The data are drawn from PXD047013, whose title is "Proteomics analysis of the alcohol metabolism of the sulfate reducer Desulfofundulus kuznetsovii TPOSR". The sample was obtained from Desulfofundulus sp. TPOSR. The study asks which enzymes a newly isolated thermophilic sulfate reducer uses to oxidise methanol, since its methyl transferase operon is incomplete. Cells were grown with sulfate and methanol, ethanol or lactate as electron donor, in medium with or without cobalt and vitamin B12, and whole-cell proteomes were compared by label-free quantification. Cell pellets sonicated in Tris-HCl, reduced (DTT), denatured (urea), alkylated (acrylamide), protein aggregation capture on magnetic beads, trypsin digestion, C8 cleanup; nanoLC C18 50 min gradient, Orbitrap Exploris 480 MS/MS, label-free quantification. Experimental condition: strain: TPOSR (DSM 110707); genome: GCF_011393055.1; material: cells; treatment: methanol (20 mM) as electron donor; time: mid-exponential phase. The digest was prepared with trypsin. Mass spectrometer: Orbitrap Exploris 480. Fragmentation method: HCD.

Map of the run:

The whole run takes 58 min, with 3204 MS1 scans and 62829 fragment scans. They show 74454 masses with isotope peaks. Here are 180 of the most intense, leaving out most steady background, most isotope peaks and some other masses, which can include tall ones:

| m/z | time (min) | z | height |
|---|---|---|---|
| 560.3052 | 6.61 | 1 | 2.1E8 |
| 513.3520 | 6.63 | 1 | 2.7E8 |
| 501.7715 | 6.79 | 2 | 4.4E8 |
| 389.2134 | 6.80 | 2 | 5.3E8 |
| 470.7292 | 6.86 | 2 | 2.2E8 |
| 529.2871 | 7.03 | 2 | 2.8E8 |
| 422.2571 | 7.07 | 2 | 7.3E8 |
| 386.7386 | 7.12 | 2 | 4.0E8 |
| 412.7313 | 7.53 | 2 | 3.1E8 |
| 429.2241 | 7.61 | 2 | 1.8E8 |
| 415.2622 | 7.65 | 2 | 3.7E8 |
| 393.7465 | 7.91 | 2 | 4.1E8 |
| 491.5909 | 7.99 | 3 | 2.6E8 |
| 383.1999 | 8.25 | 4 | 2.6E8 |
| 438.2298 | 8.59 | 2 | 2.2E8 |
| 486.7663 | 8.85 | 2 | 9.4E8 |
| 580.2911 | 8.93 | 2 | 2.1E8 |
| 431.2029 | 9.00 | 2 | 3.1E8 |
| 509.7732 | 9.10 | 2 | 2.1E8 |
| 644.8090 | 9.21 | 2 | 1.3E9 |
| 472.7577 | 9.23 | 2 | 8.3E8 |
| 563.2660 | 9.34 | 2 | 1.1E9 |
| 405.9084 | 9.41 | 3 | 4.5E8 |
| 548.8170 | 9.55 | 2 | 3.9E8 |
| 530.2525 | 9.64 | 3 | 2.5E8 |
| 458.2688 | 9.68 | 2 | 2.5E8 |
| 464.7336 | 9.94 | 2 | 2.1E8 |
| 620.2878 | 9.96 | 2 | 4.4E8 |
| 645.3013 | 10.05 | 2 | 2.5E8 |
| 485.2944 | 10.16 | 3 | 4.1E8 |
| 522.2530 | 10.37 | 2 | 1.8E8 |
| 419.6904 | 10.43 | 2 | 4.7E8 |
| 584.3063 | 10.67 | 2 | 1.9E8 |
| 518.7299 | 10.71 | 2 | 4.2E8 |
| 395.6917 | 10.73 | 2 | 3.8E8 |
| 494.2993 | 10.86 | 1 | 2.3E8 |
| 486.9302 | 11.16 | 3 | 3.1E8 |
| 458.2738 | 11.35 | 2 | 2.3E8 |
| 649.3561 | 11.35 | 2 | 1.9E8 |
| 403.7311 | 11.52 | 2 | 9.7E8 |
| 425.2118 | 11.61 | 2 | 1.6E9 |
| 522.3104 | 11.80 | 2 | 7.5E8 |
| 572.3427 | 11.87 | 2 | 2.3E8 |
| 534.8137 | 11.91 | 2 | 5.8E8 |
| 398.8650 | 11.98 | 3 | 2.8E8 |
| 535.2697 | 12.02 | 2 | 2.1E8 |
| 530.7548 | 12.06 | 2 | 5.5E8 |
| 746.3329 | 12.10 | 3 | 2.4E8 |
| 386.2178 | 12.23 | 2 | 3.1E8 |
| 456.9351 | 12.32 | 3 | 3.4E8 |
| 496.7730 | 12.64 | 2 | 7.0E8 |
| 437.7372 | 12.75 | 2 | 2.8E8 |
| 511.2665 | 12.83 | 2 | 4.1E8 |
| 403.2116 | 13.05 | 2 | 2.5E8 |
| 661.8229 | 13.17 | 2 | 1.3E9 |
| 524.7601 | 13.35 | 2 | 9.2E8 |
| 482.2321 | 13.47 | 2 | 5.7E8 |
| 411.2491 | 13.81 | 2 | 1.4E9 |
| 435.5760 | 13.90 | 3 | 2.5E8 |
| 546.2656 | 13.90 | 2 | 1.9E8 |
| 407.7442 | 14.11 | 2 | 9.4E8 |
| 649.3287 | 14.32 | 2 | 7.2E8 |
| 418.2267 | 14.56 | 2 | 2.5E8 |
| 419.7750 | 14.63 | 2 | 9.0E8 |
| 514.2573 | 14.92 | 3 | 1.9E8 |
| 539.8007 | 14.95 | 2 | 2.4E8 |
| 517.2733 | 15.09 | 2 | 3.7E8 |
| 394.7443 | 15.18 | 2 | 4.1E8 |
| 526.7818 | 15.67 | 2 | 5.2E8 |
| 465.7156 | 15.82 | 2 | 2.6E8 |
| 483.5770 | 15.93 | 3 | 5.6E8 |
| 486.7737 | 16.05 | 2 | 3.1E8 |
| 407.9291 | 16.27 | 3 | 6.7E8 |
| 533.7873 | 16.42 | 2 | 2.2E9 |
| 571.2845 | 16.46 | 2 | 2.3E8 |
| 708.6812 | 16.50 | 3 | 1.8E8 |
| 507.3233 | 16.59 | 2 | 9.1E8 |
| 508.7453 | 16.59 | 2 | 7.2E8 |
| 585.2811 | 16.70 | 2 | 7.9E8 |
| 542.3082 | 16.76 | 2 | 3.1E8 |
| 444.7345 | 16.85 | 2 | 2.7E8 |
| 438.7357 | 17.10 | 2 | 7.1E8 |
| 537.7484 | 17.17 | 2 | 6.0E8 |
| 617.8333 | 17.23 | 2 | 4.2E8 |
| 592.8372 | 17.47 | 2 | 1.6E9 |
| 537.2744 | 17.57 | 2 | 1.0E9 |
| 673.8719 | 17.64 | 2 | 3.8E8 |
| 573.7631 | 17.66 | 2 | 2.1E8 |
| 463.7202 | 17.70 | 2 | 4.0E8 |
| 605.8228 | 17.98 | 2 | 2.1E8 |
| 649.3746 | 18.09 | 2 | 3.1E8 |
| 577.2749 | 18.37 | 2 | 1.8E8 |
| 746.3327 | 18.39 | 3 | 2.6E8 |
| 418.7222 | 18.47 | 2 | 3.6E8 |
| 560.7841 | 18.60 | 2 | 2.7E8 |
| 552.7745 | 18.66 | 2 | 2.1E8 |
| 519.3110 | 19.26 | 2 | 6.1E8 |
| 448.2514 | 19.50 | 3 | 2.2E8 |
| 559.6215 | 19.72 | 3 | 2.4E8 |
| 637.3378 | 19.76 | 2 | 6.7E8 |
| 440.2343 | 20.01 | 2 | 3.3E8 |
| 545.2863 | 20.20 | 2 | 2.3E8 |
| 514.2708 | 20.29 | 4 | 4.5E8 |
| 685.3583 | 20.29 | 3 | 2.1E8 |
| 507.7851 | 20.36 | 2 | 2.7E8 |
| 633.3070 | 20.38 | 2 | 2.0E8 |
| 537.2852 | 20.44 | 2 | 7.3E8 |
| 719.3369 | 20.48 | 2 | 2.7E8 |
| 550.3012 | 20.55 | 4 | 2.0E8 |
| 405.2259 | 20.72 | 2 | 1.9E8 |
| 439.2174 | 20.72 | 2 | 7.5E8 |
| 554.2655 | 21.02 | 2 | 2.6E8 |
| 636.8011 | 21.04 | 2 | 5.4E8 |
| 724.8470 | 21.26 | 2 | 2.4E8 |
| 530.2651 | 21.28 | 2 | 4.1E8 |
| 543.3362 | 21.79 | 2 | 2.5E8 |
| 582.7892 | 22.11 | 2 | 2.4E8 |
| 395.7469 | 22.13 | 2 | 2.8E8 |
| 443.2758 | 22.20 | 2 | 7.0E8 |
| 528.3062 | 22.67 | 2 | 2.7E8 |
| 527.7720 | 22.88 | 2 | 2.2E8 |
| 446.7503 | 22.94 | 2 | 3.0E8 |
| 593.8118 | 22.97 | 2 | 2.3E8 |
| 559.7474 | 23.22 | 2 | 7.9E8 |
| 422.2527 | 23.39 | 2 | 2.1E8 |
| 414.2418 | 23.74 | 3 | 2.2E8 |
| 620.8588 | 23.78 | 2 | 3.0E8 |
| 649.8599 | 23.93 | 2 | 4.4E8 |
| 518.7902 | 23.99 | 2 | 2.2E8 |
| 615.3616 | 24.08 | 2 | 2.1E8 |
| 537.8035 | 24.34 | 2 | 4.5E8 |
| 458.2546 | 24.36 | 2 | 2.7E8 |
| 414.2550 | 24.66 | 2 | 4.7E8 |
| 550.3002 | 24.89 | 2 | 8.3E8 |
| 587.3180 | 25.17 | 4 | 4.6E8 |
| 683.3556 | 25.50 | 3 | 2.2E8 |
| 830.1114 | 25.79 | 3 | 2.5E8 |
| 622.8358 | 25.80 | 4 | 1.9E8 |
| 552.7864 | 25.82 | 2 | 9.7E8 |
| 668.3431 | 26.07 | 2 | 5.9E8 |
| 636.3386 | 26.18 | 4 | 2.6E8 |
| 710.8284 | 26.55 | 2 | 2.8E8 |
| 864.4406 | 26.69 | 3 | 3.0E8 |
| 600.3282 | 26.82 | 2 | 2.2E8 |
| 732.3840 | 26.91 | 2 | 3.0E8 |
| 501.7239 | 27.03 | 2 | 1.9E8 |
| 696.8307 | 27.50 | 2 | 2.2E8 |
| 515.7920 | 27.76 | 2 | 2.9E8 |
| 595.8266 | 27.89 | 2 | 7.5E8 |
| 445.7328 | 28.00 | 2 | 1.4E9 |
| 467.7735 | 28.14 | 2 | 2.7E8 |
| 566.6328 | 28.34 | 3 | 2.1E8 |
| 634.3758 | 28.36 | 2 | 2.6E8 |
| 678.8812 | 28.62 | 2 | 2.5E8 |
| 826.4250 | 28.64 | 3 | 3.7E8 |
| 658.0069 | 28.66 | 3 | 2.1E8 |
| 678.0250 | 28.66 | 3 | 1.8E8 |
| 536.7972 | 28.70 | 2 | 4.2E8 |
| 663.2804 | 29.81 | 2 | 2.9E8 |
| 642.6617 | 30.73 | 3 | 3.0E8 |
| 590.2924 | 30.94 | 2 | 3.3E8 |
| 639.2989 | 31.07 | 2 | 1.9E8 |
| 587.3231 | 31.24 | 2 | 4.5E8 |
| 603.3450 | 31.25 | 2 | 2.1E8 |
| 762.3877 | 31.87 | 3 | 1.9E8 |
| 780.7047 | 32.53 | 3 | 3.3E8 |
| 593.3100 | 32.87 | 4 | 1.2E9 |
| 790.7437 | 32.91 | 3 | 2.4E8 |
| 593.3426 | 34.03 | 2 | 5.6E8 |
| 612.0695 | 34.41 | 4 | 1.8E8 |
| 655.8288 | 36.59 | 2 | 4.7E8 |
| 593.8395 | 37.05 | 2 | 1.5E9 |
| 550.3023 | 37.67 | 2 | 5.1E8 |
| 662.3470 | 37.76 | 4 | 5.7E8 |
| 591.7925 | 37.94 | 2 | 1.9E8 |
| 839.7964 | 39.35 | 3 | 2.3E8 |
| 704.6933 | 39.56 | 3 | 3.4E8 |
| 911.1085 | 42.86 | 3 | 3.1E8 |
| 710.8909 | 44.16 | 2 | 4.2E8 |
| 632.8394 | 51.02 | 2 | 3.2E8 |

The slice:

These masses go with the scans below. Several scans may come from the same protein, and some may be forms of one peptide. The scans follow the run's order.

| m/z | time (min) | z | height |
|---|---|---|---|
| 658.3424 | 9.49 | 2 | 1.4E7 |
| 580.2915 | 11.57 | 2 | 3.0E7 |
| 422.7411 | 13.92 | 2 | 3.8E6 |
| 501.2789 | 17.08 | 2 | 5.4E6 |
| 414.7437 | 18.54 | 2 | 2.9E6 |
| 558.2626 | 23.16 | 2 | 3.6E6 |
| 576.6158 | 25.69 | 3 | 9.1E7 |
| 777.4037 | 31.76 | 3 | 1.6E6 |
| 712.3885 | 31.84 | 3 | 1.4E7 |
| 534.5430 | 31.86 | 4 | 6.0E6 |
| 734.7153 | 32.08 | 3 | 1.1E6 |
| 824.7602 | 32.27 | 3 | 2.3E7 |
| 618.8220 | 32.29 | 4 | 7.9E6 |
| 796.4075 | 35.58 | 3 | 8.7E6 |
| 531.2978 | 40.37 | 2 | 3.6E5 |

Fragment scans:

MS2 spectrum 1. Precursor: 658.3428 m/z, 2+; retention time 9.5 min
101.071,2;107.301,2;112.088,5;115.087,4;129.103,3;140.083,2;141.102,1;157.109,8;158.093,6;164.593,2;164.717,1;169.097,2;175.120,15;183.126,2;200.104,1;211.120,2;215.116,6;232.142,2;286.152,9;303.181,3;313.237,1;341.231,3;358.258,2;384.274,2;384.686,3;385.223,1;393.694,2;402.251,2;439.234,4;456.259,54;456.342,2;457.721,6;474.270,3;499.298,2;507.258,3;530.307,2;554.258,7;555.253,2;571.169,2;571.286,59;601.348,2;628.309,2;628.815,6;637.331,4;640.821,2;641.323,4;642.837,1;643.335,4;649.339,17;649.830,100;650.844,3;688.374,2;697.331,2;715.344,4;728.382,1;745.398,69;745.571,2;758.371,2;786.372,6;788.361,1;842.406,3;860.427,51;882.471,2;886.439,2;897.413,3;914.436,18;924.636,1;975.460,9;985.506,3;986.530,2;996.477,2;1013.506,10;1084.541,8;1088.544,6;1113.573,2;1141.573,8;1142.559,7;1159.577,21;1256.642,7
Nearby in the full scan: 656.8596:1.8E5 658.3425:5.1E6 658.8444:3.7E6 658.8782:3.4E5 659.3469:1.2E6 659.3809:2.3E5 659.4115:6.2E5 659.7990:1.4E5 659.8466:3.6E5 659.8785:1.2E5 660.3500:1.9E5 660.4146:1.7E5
Top candidate: RAIDDGSAQVAGR - 0.99
Source protein: Electron transfer flavoprotein subunit beta (GFC01_15160, A0A6N7IVT4, Desulfofundulus thermobenzoicus)
Peaks accounted for: {"y1": 175.12, "y2": 232.14, "y3": 303.18, "y4": 402.25, "y5": 530.31, "y6": 601.35, "y7": 688.37, "y8": 745.40, "y9": 860.43, "y10": 975.46, "y11": 1088.54, "y12": 1159.58, "b3": 341.23, "b4": 456.26, "b5": 571.29, "b6": 628.31, "b7": 715.34, "b8": 786.37, "b8++": 393.69, "b9": 914.44, "b9++": 457.72, "b10": 1013.51, "b10++": 507.26, "b11": 1084.54, "b12": 1141.57, "y1-H2O": 157.11, "y1-NH3": 158.09, "y2-NH3": 215.12, "y3-NH3": 286.15, "y4-NH3": 385.22, "y8-NH3": 728.38, "y9-H2O": 842.41, "y12-NH3": 1142.56, "b2-NH3": 211.12, "b4-NH3": 439.23, "b5-NH3": 554.26, "b7-H2O": 697.33, "b8-H2O++": 384.69, "b9-NH3": 897.41, "b10-NH3": 996.48, "a3": 313.24, "a9": 886.44, "a10": 985.51, "a12": 1113.57, "precursor-H2O++": 649.34, "precursor-NH3++": 649.83, "internal-AQ": 200.10, "imm. Q": 101.07, "imm. R-NH3": 112.09}

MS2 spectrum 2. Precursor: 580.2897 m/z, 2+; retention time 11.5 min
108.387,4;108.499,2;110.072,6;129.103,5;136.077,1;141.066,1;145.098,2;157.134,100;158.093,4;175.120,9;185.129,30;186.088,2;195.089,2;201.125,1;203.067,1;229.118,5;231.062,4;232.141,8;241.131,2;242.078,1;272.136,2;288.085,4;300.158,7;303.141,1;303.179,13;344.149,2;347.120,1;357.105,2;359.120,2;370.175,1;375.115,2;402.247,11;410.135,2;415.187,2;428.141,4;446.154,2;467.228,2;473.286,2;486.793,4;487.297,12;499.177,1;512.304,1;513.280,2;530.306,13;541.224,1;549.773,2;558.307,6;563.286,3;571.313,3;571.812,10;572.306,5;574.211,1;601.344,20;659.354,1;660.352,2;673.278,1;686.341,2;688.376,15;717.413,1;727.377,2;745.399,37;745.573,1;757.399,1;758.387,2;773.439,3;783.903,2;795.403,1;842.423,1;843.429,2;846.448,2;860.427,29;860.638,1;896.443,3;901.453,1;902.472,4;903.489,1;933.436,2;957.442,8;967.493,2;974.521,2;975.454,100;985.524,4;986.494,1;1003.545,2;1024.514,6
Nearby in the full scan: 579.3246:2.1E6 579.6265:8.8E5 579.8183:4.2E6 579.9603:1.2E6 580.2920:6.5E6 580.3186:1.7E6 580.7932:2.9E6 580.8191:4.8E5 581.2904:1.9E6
Against scan 1, the neutral mass is about 156.11 Da lighter. Shared peaks include scan 1's y3, y4, y5, y6, y7, y8, y9 and y10. Moved by the same mass: scan 1's b3 to 185.13 (b2 here), b4 to 300.16 (b3 here), b5 to 415.19 (b4 here).
Top candidate: AIDDGSAQVAGR - 0.99
Source protein: Electron transfer flavoprotein subunit beta (GFC01_15160, A0A6N7IVT4, Desulfofundulus thermobenzoicus)
Peaks accounted for: {"y1": 175.12, "y2": 232.14, "y3": 303.18, "y4": 402.25, "y5": 530.31, "y6": 601.34, "y7": 688.38, "y8": 745.40, "y9": 860.43, "y10": 975.45, "b2": 185.13, "b3": 300.16, "b4": 415.19, "y1-NH3": 158.09, "y5-NH3": 513.28, "y9-H2O": 842.42, "y10-H2O": 957.44, "b6-H2O": 541.22, "a2": 157.13, "internal-ID-CO": 201.13, "internal-DD-CO": 203.07, "internal-ID": 229.12, "internal-DD": 231.06, "internal-DDG": 288.09, "internal-IDD": 344.15, "internal-DDGS": 375.12}

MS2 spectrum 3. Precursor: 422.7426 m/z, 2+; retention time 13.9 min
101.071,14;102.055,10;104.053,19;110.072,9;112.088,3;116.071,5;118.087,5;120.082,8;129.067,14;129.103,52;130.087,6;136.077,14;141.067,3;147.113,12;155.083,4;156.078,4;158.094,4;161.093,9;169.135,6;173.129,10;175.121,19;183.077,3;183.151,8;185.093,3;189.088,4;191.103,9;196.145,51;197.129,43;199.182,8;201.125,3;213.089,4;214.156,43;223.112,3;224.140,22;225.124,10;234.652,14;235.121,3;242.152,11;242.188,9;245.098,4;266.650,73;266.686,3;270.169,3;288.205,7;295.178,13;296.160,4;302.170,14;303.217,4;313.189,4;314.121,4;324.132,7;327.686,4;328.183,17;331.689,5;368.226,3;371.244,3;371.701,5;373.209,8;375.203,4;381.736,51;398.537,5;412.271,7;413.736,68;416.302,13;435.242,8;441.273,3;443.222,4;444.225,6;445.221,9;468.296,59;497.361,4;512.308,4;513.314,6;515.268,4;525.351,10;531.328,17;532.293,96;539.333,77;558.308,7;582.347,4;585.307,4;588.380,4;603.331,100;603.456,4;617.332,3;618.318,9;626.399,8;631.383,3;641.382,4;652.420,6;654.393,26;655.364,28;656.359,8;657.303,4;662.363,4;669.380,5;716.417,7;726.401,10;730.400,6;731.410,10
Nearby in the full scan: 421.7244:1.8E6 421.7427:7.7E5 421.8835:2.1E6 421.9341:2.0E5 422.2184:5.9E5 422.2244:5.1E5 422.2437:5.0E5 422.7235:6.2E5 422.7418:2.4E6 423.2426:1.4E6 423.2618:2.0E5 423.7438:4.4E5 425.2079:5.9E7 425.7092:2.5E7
Top candidate: QIAPM[+15.9949]IR - 0.99
Source protein: tRNA 2-thiouridine synthesizing protein E (SAMN02745219_00880, A0A1M6DA88, Desulfofundulus thermosubterraneus)
Peaks accounted for: {"y1": 175.12, "y2": 288.21, "y3": 435.24, "y4": 532.29, "y4++": 266.65, "y5": 603.33, "y5++": 302.17, "y6": 716.42, "b2": 242.15, "b3": 313.19, "y1-NH3": 158.09, "y3-CH4SO": 371.24, "y4-CH4SO": 468.30, "y4-NH3": 515.27, "y4-CH4SO++": 234.65, "y5-CH4SO": 539.33, "y5-CH4SO++": 270.17, "y6-CH4SO": 652.42, "b2-H2O": 224.14, "b2-NH3": 225.12, "b3-H2O": 295.18, "b3-NH3": 296.16, "a1": 101.07, "a2": 214.16, "precursor-H2O++": 413.74, "imm. M": 104.05, "imm. R-NH3": 112.09}

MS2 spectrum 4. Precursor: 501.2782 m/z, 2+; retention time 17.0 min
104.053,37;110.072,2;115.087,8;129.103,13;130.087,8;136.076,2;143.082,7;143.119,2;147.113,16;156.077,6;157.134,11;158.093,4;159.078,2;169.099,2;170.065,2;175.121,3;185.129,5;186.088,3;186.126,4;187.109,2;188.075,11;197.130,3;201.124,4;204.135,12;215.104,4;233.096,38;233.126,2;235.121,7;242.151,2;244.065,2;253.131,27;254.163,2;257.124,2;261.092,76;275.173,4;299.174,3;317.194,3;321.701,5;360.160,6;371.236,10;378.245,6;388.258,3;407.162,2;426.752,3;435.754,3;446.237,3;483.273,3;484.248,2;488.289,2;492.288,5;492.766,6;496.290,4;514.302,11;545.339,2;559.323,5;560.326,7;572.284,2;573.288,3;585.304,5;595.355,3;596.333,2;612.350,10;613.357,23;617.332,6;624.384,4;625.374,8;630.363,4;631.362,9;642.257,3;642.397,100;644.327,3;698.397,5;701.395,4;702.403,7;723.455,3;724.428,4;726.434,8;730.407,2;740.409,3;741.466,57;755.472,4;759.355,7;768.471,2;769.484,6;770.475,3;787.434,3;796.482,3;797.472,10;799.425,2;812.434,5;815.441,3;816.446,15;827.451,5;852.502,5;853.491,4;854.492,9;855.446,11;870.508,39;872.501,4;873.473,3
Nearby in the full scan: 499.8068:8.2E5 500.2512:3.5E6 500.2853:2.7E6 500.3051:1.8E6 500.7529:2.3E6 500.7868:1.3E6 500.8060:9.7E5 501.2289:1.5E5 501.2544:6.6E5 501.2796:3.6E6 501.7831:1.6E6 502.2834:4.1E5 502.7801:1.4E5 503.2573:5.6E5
Top candidate: MEVPRLEK - 0.98
Source protein: Large ribosomal subunit protein uL5 (rplE, A0A1M6G908, Desulfofundulus thermosubterraneus)
Peaks accounted for: {"y1": 147.11, "y4": 545.34, "y5": 642.40, "y5++": 321.70, "y6": 741.47, "y6++": 371.24, "y7": 870.51, "y7++": 435.75, "b2": 261.09, "b3": 360.16, "b7": 855.45, "y1-H2O": 129.10, "y1-NH3": 130.09, "y5-H2O": 624.38, "y5-NH3": 625.37, "y6-H2O": 723.46, "y7-H2O": 852.50, "y7-H2O++": 426.75, "a2": 233.10, "a7": 827.45, "precursor-NH3++": 492.77, "internal-VP": 197.13, "internal-PR": 254.16, "internal-PRLE": 496.29, "imm. M": 104.05}

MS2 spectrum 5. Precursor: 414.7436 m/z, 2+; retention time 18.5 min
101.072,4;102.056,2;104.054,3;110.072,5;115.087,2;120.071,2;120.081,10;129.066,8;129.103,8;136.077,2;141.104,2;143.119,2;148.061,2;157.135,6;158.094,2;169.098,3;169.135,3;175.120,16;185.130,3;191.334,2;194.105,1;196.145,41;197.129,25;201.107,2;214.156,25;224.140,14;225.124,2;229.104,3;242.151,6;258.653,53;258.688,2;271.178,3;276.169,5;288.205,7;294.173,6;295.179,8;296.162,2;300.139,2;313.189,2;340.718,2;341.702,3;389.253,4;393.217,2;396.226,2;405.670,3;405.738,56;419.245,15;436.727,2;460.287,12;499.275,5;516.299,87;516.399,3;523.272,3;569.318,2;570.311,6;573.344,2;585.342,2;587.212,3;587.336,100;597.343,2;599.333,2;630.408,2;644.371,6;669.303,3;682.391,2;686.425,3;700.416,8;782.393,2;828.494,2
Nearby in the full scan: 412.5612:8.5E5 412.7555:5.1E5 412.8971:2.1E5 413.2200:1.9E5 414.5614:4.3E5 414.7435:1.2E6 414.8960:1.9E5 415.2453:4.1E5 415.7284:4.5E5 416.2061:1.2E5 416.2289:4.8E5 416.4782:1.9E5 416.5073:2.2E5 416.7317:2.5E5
Relative to scan 3, this peptide measures about 16.00 Da lighter. Shared peaks include scan 3's b2, b3, y1 and y2. Moved by the same mass, divided by the ion's charge: that scan's y3 to 419.25, y4 to 516.30, y4++ to 258.65, y5 to 587.34, y5++ to 294.17.
Top candidate: QIAPMIR - 0.99
Source protein: tRNA 2-thiouridine synthesizing protein E (SAMN02745219_00880, A0A1M6DA88, Desulfofundulus thermosubterraneus)
Peaks accounted for: {"y1": 175.12, "y2": 288.21, "y3": 419.25, "y4": 516.30, "y4++": 258.65, "y5": 587.34, "y5++": 294.17, "y6": 700.42, "b2": 242.15, "b3": 313.19, "y1-NH3": 158.09, "y2-NH3": 271.18, "y4-NH3": 499.28, "y5-NH3": 570.31, "b2-H2O": 224.14, "b2-NH3": 225.12, "b3-H2O": 295.18, "b3-NH3": 296.16, "b4-NH3": 393.22, "b5-H2O": 523.27, "a1": 101.07, "a2": 214.16, "precursor-H2O++": 405.74, "internal-AP-CO": 141.10, "internal-IA-CO": 157.14, "internal-AP": 169.10, "internal-IA": 185.13, "internal-PM-CO": 201.11, "internal-PM": 229.10, "internal-APM": 300.14, "imm. M": 104.05}

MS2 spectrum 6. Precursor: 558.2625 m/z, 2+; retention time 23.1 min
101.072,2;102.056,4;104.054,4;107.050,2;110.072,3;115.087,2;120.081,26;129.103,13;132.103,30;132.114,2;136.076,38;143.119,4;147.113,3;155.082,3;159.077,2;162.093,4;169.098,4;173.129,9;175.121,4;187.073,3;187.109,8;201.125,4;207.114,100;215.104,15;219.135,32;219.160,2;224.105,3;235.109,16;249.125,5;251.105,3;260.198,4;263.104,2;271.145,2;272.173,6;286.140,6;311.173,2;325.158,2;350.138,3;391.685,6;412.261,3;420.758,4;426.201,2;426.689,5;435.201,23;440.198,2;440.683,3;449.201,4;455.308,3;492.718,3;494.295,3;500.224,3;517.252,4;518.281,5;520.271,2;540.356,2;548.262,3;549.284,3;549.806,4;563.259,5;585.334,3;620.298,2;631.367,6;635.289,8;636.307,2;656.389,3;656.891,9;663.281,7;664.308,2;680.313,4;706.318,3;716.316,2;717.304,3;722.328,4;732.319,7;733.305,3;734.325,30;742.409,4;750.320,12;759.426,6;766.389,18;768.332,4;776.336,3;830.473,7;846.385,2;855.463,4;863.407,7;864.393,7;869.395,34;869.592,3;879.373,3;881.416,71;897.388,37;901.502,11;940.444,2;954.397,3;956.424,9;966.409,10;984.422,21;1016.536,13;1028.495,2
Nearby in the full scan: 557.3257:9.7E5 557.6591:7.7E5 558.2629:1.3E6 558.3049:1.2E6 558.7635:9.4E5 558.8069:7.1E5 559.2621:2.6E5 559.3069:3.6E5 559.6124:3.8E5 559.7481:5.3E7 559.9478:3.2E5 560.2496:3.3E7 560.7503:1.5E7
Top candidate: SFDGRGNYSL - 0.99
Source protein: Large ribosomal subunit protein uL5 (rplE, A0A1M6G908, Desulfofundulus thermosubterraneus)
Peaks accounted for: {"y1": 132.10, "y2": 219.14, "y7": 766.39, "y8": 881.42, "y9": 1028.50, "b2": 235.11, "b3": 350.14, "b5": 563.26, "b7": 734.33, "b8": 897.39, "b8++": 449.20, "b9": 984.42, "b9++": 492.72, "y2-H2O": 201.13, "y8-H2O": 863.41, "y8-NH3": 864.39, "b7-H2O": 716.32, "b7-NH3": 717.30, "b8-H2O": 879.37, "b8-H2O++": 440.20, "b8-NH3++": 440.68, "b9-H2O": 966.41, "a2": 207.11, "a8": 869.40, "a9": 956.42, "internal-YS": 251.11, "internal-FD": 263.10, "imm. F": 120.08, "imm. Y": 136.08}

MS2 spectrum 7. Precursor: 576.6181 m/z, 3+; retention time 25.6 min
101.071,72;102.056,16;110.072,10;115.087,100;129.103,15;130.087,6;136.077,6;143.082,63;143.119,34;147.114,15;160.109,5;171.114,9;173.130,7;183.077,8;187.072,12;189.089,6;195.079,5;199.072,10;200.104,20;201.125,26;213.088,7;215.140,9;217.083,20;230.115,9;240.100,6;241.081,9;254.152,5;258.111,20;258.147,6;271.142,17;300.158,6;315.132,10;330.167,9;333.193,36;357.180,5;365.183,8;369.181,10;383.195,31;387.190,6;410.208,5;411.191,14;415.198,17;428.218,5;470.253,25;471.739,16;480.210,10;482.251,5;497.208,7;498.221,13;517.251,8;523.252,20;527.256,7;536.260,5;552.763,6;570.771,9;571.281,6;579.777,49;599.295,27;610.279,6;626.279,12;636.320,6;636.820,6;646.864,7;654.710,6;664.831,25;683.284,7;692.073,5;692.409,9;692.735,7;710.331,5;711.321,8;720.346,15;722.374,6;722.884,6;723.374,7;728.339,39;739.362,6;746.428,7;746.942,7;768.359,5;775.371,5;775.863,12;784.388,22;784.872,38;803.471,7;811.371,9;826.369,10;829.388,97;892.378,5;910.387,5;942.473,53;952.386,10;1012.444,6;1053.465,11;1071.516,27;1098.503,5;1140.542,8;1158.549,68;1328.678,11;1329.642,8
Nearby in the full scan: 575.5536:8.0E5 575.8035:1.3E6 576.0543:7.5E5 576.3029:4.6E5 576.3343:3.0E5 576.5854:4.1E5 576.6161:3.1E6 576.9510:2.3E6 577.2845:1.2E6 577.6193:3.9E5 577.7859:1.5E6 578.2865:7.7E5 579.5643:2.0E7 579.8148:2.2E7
Top candidate: AAQEGISELTEEHWK - 0.99
Source protein: tRNA 2-thiouridine synthesizing protein E (SAMN02745219_00880, A0A1M6DA88, Desulfofundulus thermosubterraneus)
Peaks accounted for: {"y1": 147.11, "y2": 333.19, "y3": 470.25, "y4": 599.30, "y5": 728.34, "y6": 829.39, "y6++": 415.20, "y7": 942.47, "y7++": 471.74, "y8": 1071.52, "y8++": 536.26, "y9": 1158.55, "y9++": 579.78, "y10++": 636.32, "y11++": 664.83, "b2": 143.08, "b3": 271.14, "y1-H2O": 129.10, "y1-NH3": 130.09, "y5-H2O": 710.33, "y6-H2O": 811.37, "y8-H2O++": 527.26, "y9-H2O": 1140.54, "y9-H2O++": 570.77, "y12-H2O++": 720.35, "y13-NH3++": 784.87, "b8-H2O": 768.36, "a2": 115.09, "internal-GI-CO": 143.12, "internal-GI": 171.11, "internal-IS-CO": 173.13, "internal-EG": 187.07, "internal-SE-CO": 189.09, "internal-SE-H2O": 199.07, "internal-AQ": 200.10, "internal-IS": 201.13, "internal-LT": 215.14, "internal-SE": 217.08, "internal-QE-CO": 230.12, "internal-QE-H2O": 240.10, "internal-QE": 258.11, "internal-GIS": 258.15, "internal-EGI": 300.16, "internal-QEG": 315.13, "internal-ISE": 330.17, "internal-EGIS": 387.19, "internal-QEGI": 428.22, "imm. Q": 101.07, "imm. E": 102.06, "imm. H": 110.07, "y10++ isotope": 636.82}

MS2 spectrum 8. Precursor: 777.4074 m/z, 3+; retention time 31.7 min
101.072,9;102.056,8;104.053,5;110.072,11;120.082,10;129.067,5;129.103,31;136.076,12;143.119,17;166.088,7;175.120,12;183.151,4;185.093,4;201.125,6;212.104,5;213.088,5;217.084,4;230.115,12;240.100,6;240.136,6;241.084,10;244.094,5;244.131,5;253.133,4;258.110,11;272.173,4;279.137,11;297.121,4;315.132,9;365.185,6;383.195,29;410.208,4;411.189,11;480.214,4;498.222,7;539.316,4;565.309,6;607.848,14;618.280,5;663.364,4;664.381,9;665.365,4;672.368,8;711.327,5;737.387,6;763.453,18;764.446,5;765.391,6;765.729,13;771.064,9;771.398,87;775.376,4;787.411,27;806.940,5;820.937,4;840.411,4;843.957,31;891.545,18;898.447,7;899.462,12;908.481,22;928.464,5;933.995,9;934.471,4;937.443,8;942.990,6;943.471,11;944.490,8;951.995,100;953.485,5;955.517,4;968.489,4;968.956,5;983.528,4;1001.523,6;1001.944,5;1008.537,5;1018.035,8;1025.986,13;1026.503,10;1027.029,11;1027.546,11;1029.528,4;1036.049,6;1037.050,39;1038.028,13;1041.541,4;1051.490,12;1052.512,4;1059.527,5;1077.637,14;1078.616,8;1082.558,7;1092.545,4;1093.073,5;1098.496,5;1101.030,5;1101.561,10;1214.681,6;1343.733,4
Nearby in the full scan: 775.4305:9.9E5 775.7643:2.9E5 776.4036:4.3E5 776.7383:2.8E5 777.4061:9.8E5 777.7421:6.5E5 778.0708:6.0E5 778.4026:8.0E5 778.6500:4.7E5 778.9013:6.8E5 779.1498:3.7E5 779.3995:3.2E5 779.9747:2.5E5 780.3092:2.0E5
Top candidate: QEGISELTEEHWKVVNYLR - 0.90
Source protein: tRNA 2-thiouridine synthesizing protein E (SAMN02745219_00880, A0A1M6DA88, Desulfofundulus thermosubterraneus)
Peaks accounted for: {"y1": 175.12, "y4": 565.31, "y5": 664.38, "y6": 763.45, "y7": 891.55, "y8": 1077.64, "y8++": 539.32, "y9": 1214.68, "y9++": 607.85, "y10": 1343.73, "y10++": 672.37, "y12++": 787.41, "y13++": 843.96, "y14++": 908.48, "y15++": 952.00, "y16++": 1008.54, "y17++": 1037.05, "y18++": 1101.56, "b2": 258.11, "b3": 315.13, "y10-H2O++": 663.36, "y14-H2O++": 899.46, "y15-H2O++": 942.99, "y15-NH3++": 943.47, "b2-H2O": 240.10, "b2-NH3": 241.08, "b3-H2O": 297.12, "b4-H2O": 410.21, "b4-NH3": 411.19, "b5-NH3": 498.22, "b8-H2O": 840.41, "b10-H2O": 1098.50, "b11-H2O++": 618.28, "b12-H2O++": 711.33, "b13-H2O++": 775.38, "a1": 101.07, "a2": 230.12, "precursor-H2O+++": 771.40, "internal-IS": 201.13, "internal-SE": 217.08, "imm. E": 102.06, "imm. H": 110.07, "imm. Y": 136.08}

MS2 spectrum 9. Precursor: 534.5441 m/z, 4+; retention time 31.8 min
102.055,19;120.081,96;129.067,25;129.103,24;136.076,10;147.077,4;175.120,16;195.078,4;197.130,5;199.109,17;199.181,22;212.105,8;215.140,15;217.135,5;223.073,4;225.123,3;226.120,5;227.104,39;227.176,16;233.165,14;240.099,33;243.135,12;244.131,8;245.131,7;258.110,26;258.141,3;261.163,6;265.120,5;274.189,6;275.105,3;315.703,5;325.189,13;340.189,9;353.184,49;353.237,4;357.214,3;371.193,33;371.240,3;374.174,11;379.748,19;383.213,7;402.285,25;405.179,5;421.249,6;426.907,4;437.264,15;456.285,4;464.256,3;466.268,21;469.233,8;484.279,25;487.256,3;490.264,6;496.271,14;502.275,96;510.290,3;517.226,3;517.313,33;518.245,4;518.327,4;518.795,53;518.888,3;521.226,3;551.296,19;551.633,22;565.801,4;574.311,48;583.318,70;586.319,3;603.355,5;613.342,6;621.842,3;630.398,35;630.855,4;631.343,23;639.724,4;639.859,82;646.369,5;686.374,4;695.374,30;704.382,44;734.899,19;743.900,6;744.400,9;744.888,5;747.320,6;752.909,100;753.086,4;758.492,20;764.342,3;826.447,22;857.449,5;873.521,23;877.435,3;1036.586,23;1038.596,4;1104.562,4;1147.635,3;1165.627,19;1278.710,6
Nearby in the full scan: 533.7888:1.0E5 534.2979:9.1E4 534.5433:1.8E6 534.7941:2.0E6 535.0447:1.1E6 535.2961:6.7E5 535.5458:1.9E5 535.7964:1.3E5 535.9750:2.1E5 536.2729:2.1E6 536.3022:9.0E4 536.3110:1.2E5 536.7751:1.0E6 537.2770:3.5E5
Top candidate: EQLIFPEIEYDKIDKVR - 0.99
Source protein: Large ribosomal subunit protein uL5 (rplE, A0A1M6G908, Desulfofundulus thermosubterraneus)
Peaks accounted for: {"y1": 175.12, "y2": 274.19, "y3": 402.29, "y4": 517.31, "y5": 630.40, "y5++": 315.70, "y6": 758.49, "y6++": 379.75, "y7": 873.52, "y7++": 437.26, "y8": 1036.59, "y8++": 518.80, "y9": 1165.63, "y9++": 583.32, "y10": 1278.71, "y10++": 639.86, "y10+++": 426.91, "y11++": 704.38, "y12++": 752.91, "y12+++": 502.28, "y13++": 826.45, "y13+++": 551.30, "b2": 258.11, "b3": 371.19, "b4": 484.28, "b5": 631.34, "b7": 857.45, "y6-NH3++": 371.24, "y9-H2O++": 574.31, "y10-H2O++": 630.86, "y11-H2O++": 695.37, "y12-H2O++": 743.90, "y12-NH3++": 744.40, "b2-H2O": 240.10, "b3-H2O": 353.18, "b4-H2O": 466.27, "b5-H2O": 613.34, "a1": 102.06, "a4": 456.29, "a5": 603.36, "internal-PE-CO": 199.11, "internal-LI-CO": 199.18, "internal-EI-CO": 215.14, "internal-FP-CO": 217.14, "internal-EI-H2O": 225.12, "internal-PE": 227.10, "internal-LI": 227.18, "internal-IF-CO": 233.17, "internal-EI": 243.14, "internal-DK": 244.13, "internal-FP": 245.13, "internal-IF": 261.16, "internal-PEI": 340.19, "internal-DKI": 357.21, "internal-FPE": 374.17, "internal-PEIE": 469.23, "internal-IFPE": 487.26, "internal-IEYD": 521.23, "internal-PEIEYD": 747.32, "imm. F": 120.08, "imm. Y": 136.08, "y13+++ isotope": 551.63}

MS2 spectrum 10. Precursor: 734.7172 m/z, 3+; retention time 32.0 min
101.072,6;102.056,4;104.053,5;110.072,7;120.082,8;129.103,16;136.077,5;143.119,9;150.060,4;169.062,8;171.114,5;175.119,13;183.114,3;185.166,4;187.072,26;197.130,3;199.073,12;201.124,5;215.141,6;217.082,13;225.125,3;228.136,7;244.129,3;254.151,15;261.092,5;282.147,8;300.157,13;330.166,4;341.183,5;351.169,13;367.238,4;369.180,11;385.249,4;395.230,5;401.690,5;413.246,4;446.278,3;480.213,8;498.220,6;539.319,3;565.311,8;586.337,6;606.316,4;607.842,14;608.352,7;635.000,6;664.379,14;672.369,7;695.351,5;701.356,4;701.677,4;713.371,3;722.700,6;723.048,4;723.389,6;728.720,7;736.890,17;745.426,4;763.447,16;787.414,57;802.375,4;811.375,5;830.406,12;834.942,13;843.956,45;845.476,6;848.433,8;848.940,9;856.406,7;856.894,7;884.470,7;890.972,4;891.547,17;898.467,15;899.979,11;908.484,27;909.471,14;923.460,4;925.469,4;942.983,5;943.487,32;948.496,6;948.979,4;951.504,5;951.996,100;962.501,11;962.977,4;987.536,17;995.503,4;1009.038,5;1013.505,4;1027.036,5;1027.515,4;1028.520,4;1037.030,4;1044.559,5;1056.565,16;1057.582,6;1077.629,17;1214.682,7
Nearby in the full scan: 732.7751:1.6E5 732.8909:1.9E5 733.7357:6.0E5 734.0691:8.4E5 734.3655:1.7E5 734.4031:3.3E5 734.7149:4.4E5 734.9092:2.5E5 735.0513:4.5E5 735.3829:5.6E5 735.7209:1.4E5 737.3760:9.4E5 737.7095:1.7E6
Against scan 8, this peptide measures about 128.07 Da lighter. The peaks in common include that scan's y9, y9++, y10++, y12++, y13++, y14++, y15++ and y17++.
Top candidate: EGISELTEEHWKVVNYLR - 0.99
Source protein: tRNA 2-thiouridine synthesizing protein E (SAMN02745219_00880, A0A1M6DA88, Desulfofundulus thermosubterraneus)
Peaks accounted for: {"y1": 175.12, "y4": 565.31, "y5": 664.38, "y6": 763.45, "y7": 891.55, "y7++": 446.28, "y8": 1077.63, "y8++": 539.32, "y9": 1214.68, "y9++": 607.84, "y10++": 672.37, "y11++": 736.89, "y12++": 787.41, "y13++": 843.96, "y14++": 908.48, "y15++": 952.00, "y15+++": 635.00, "y17++": 1037.03, "b2": 187.07, "b3": 300.16, "y13-H2O++": 834.94, "y14-NH3++": 899.98, "y15-H2O++": 942.98, "y15-NH3++": 943.49, "y17-NH3++": 1028.52, "b2-H2O": 169.06, "b3-H2O": 282.15, "b4-H2O": 369.18, "b5-H2O": 498.22, "b16-H2O++": 948.98, "a1": 102.06, "precursor-H2O+++": 728.72, "internal-GI-CO": 143.12, "internal-GI": 171.11, "internal-IS-H2O": 183.11, "internal-LT-H2O": 197.13, "internal-SE-H2O": 199.07, "internal-IS": 201.12, "internal-LT": 215.14, "internal-SE": 217.08, "internal-ISE": 330.17, "imm. H": 110.07, "imm. Y": 136.08}

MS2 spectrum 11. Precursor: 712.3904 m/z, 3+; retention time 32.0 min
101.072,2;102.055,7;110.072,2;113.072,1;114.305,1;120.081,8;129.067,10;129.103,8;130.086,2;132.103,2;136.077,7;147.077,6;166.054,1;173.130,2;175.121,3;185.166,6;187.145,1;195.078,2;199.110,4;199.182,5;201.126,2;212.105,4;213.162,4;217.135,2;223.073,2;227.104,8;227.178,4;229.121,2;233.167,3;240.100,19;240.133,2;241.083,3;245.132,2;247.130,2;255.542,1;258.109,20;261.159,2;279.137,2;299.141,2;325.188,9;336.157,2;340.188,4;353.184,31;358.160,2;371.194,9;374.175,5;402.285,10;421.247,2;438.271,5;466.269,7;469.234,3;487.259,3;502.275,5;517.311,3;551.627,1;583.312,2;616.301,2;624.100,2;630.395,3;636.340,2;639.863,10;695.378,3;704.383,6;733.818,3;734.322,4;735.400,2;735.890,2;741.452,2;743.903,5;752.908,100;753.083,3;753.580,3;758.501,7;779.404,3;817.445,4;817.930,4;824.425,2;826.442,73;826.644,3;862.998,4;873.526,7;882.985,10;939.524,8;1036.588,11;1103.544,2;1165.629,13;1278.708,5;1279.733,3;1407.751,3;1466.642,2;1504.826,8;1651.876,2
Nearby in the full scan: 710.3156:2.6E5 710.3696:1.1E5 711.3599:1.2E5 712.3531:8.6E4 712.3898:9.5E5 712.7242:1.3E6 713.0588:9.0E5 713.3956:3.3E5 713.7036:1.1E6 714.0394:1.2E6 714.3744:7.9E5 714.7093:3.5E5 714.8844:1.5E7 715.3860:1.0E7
Same neutral mass as scan 9, at another charge and at about the same time. Shared peaks include that scan's y8, y9, y9++, y10, y10++, y11++, y12++ and y13++.
Top candidate: EQLIFPEIEYDKIDKVR - 0.99
Source protein: Large ribosomal subunit protein uL5 (rplE, A0A1M6G908, Desulfofundulus thermosubterraneus)
Peaks accounted for: {"y1": 175.12, "y3": 402.29, "y4": 517.31, "y5": 630.40, "y6": 758.50, "y7": 873.53, "y8": 1036.59, "y9": 1165.63, "y9++": 583.31, "y10": 1278.71, "y10++": 639.86, "y11": 1407.75, "y11++": 704.38, "y12": 1504.83, "y12++": 752.91, "y13": 1651.88, "y13++": 826.44, "y14++": 882.99, "y15++": 939.52, "b2": 258.11, "b3": 371.19, "y6-NH3": 741.45, "y11-H2O++": 695.38, "y12-H2O++": 743.90, "y13-H2O++": 817.45, "y13-NH3++": 817.93, "b2-H2O": 240.10, "b2-NH3": 241.08, "b3-H2O": 353.18, "b4-H2O": 466.27, "a1": 102.06, "internal-PE-CO": 199.11, "internal-LI-CO": 199.18, "internal-ID-CO": 201.13, "internal-FP-CO": 217.14, "internal-PE": 227.10, "internal-LI": 227.18, "internal-ID": 229.12, "internal-IF-CO": 233.17, "internal-FP": 245.13, "internal-IF": 261.16, "internal-PEI": 340.19, "internal-FPE": 374.18, "internal-PEIE": 469.23, "internal-IFPE": 487.26, "imm. Q": 101.07, "imm. F": 120.08, "imm. Y": 136.08}

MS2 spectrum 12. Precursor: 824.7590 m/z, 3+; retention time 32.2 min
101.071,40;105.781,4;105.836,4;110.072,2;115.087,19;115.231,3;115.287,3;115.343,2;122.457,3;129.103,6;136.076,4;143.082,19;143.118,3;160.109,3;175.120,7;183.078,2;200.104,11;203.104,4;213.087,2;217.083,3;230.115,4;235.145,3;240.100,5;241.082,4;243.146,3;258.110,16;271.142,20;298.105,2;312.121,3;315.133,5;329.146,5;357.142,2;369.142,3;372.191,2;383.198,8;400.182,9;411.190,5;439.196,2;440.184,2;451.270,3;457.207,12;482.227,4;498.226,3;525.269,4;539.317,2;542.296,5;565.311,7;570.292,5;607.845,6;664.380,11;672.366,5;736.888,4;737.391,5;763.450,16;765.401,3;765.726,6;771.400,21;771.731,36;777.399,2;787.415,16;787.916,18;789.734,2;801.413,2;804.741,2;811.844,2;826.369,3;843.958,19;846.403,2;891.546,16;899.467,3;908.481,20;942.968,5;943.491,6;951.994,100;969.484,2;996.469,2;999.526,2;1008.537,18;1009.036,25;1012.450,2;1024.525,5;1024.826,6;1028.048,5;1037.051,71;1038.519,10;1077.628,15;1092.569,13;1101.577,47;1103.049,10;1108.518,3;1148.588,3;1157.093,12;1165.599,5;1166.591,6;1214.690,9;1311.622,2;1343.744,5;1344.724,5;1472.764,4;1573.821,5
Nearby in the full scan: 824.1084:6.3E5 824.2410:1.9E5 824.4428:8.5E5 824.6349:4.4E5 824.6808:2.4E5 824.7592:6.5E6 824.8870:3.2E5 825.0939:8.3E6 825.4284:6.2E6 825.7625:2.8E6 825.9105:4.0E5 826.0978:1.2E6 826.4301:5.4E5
Compared with scan 8, this peptide measures about 142.05 Da heavier. Recurring here: scan 8's y10++, y12++, y13++, y14++, y15++, y16++, y17++ and y18++.
Top candidate: AAQEGISELTEEHWKVVNYLR - 0.99
Source protein: tRNA 2-thiouridine synthesizing protein E (SAMN02745219_00880, A0A1M6DA88, Desulfofundulus thermosubterraneus)
Peaks accounted for: {"y1": 175.12, "y3": 451.27, "y4": 565.31, "y5": 664.38, "y6": 763.45, "y7": 891.55, "y8": 1077.63, "y8++": 539.32, "y9": 1214.69, "y9++": 607.85, "y10": 1343.74, "y10++": 672.37, "y11": 1472.76, "y11++": 736.89, "y12": 1573.82, "y12++": 787.42, "y13++": 843.96, "y14++": 908.48, "y15++": 951.99, "y16++": 1008.54, "y17++": 1037.05, "y18++": 1101.58, "y19++": 1165.60, "y19+++": 777.40, "b2": 143.08, "b3": 271.14, "b4": 400.18, "b5": 457.21, "b6": 570.29, "y14-H2O++": 899.47, "y15-NH3++": 943.49, "y16-H2O++": 999.53, "y17-H2O++": 1028.05, "y18-H2O++": 1092.57, "y19-NH3++": 1157.09, "b5-H2O": 439.20, "b5-NH3": 440.18, "b15-H2O++": 846.40, "a2": 115.09, "a3": 243.15, "a4": 372.19, "a6": 542.30, "internal-AQ": 200.10, "internal-SE": 217.08, "internal-QE-CO": 230.12, "internal-QE-H2O": 240.10, "internal-QE": 258.11, "internal-QEG": 315.13, "internal-AQE": 329.15, "imm. Q": 101.07, "imm. H": 110.07, "imm. Y": 136.08, "y11++ isotope": 737.39, "y12++ isotope": 787.92, "y16++ isotope": 1009.04}

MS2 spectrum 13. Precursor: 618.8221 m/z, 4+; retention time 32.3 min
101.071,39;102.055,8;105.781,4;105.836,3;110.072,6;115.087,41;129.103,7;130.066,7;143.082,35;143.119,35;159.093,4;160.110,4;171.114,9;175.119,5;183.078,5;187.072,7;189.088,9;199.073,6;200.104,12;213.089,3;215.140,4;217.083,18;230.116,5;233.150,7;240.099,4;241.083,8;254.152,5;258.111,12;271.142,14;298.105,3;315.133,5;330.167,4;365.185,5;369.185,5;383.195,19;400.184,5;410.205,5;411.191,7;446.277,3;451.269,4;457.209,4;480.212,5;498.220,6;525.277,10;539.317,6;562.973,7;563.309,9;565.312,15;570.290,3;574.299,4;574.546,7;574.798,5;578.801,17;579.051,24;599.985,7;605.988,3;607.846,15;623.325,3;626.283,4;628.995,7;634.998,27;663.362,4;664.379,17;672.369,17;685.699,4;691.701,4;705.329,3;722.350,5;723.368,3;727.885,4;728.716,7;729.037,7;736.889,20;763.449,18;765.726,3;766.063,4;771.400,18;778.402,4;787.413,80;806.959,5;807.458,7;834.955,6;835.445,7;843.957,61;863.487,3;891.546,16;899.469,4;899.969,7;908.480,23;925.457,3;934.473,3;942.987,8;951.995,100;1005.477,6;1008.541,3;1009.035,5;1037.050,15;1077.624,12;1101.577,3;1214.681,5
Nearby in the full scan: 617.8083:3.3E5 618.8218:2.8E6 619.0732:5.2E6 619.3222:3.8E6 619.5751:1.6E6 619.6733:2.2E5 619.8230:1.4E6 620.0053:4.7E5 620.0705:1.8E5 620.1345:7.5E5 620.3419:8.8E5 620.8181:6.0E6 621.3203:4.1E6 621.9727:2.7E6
Same neutral mass as scan 12, at another charge and at about the same time. Shared peaks include that scan's y11++, y12++, y13++, y14++, y15++, y16++, y17++ and y18++.
Top candidate: AAQEGISELTEEHWKVVNYLR - 0.99
Source protein: tRNA 2-thiouridine synthesizing protein E (SAMN02745219_00880, A0A1M6DA88, Desulfofundulus thermosubterraneus)
Peaks accounted for: {"y1": 175.12, "y3": 451.27, "y4": 565.31, "y5": 664.38, "y6": 763.45, "y7": 891.55, "y7++": 446.28, "y8": 1077.62, "y8++": 539.32, "y9": 1214.68, "y9++": 607.85, "y10++": 672.37, "y11++": 736.89, "y12++": 787.41, "y12+++": 525.28, "y13++": 843.96, "y13+++": 562.97, "y14++": 908.48, "y14+++": 605.99, "y15++": 952.00, "y15+++": 635.00, "y16++": 1008.54, "y17++": 1037.05, "y17+++": 691.70, "y18++": 1101.58, "b2": 143.08, "b3": 271.14, "b4": 400.18, "b5": 457.21, "b6": 570.29, "y10-H2O++": 663.36, "y11-H2O++": 727.89, "y12-H2O++": 778.40, "y13-H2O++": 834.96, "y13-NH3++": 835.45, "y14-H2O++": 899.47, "y14-NH3++": 899.97, "y15-H2O++": 942.99, "a2": 115.09, "internal-GI-CO": 143.12, "internal-GI": 171.11, "internal-EG": 187.07, "internal-SE-CO": 189.09, "internal-SE-H2O": 199.07, "internal-AQ": 200.10, "internal-LT": 215.14, "internal-SE": 217.08, "internal-QE-CO": 230.12, "internal-QE-H2O": 240.10, "internal-QE": 258.11, "internal-QEG": 315.13, "internal-ISE": 330.17, "imm. Q": 101.07, "imm. E": 102.06, "imm. H": 110.07, "imm. W": 159.09, "y13+++ isotope": 563.31, "y16++ isotope": 1009.04}

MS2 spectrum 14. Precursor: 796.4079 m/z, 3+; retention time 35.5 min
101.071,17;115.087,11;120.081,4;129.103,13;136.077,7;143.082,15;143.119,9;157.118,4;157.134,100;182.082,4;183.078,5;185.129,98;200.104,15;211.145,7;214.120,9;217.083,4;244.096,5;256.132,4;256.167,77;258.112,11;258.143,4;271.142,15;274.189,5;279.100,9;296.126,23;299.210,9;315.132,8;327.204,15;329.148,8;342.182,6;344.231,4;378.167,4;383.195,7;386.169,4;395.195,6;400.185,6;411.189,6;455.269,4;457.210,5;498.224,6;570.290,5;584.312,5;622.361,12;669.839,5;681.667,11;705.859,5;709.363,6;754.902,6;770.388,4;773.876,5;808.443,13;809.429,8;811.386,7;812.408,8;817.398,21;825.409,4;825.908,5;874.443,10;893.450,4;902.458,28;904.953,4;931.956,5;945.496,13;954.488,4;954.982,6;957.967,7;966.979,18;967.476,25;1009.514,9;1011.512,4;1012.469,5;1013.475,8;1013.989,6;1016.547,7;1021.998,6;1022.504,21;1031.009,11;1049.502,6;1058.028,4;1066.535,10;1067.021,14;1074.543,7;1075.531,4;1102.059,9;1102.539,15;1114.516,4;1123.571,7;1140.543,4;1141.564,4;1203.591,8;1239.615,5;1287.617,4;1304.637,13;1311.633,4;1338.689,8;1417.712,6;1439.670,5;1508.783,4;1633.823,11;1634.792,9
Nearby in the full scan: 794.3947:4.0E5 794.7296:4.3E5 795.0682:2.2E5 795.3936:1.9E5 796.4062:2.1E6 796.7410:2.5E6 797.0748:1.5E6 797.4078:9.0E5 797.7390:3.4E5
Top candidate: ALAAQEGISELTEEHWKVVNY - 0.99
Source protein: tRNA 2-thiouridine synthesizing protein E (SAMN02745219_00880, A0A1M6DA88, Desulfofundulus thermosubterraneus)
Peaks accounted for: {"y1": 182.08, "y2": 296.13, "y3": 395.20, "y5": 622.36, "y6": 808.44, "y7": 945.50, "y8": 1074.54, "y9": 1203.59, "y10": 1304.64, "y11": 1417.71, "y11++": 709.36, "y12++": 773.88, "y13": 1633.82, "y13++": 817.40, "y15++": 902.46, "y16++": 966.98, "y17++": 1031.01, "y18++": 1066.54, "y19++": 1102.06, "b2": 185.13, "b3": 256.17, "b4": 327.20, "b5": 455.27, "b6": 584.31, "y2-NH3": 279.10, "y3-NH3": 378.17, "y10-NH3": 1287.62, "y15-H2O++": 893.45, "y16-H2O++": 957.97, "y17-H2O++": 1022.00, "y17-NH3++": 1022.50, "y18-NH3++": 1058.03, "a2": 157.13, "a4": 299.21, "internal-AA-CO": 115.09, "internal-AA": 143.08, "internal-AQ": 200.10, "internal-VN": 214.12, "internal-SE": 217.08, "internal-QE": 258.11, "internal-AAQ": 271.14, "internal-QEG": 315.13, "internal-AQE": 329.15, "internal-AQEG": 386.17, "internal-AAQE": 400.19, "imm. Q": 101.07, "imm. Y": 136.08, "y16++ isotope": 967.48}

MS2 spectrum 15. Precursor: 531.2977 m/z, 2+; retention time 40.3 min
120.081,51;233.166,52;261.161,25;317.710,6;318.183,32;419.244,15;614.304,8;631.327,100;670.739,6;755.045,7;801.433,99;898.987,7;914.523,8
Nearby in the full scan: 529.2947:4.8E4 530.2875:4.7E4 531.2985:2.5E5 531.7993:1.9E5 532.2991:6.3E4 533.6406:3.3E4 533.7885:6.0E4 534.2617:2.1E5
Top candidate: FLGLPDMIR - 0.99
Source protein: DUF2229 domain-containing protein (GFC01_15935, A0A6N7IUH1, Desulfofundulus thermobenzoicus)
Peaks accounted for: {"y3": 419.24, "y5": 631.33, "y7": 801.43, "y8": 914.52, "b2": 261.16, "b3": 318.18, "y5-NH3": 614.30, "a2": 233.17, "imm. F": 120.08}

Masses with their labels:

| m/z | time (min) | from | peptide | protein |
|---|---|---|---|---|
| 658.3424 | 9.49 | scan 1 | RAIDDGSAQVAGR | Electron transfer flavoprotein subunit beta (A0A6N7IVT4) |
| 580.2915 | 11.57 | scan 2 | AIDDGSAQVAGR | Electron transfer flavoprotein subunit beta (A0A6N7IVT4) |
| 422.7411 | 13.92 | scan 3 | QIAPM[+15.9949]IR | tRNA 2-thiouridine synthesizing protein E (A0A1M6DA88) |
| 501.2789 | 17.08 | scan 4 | MEVPRLEK | rplE |
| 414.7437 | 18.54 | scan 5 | QIAPMIR | tRNA 2-thiouridine synthesizing protein E (A0A1M6DA88) |
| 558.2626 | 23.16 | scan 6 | SFDGRGNYSL | rplE |
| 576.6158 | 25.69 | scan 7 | AAQEGISELTEEHWK | tRNA 2-thiouridine synthesizing protein E (A0A1M6DA88) |
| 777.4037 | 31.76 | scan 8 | QEGISELTEEHWKVVNYLR | tRNA 2-thiouridine synthesizing protein E (A0A1M6DA88) |
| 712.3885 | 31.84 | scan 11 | EQLIFPEIEYDKIDKVR | rplE |
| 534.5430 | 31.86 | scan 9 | EQLIFPEIEYDKIDKVR | rplE |
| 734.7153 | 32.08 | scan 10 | EGISELTEEHWKVVNYLR | tRNA 2-thiouridine synthesizing protein E (A0A1M6DA88) |
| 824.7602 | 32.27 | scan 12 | AAQEGISELTEEHWKVVNYLR | tRNA 2-thiouridine synthesizing protein E (A0A1M6DA88) |
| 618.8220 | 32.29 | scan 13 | AAQEGISELTEEHWKVVNYLR | tRNA 2-thiouridine synthesizing protein E (A0A1M6DA88) |
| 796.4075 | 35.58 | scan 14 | ALAAQEGISELTEEHWKVVNY | tRNA 2-thiouridine synthesizing protein E (A0A1M6DA88) |
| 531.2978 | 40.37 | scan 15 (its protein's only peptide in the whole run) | FLGLPDMIR | DUF2229 domain-containing protein (A0A6N7IUH1) (rests on one peptide) |

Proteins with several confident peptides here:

- Scans 1 and 2: 2 peptides of Electron transfer flavoprotein subunit beta (GFC01_15160, A0A6N7IVT4, Desulfofundulus thermobenzoicus). These scans cover residues 117-129 of its 256 residues.
- Scans 3, 5, 7, 8, 10, 12, 13 and 14: 6 peptides of tRNA 2-thiouridine synthesizing protein E (SAMN02745219_00880, A0A1M6DA88, Desulfofundulus thermosubterraneus). These scans cover residues 32-54 and 61-67 of its 105 residues.
- Scans 4, 6, 9 and 11: 3 peptides of Large ribosomal subunit protein uL5 (rplE, A0A1M6G908, Desulfofundulus thermosubterraneus). These scans cover residues 26-33, 121-130 and 134-150 of its 180 residues.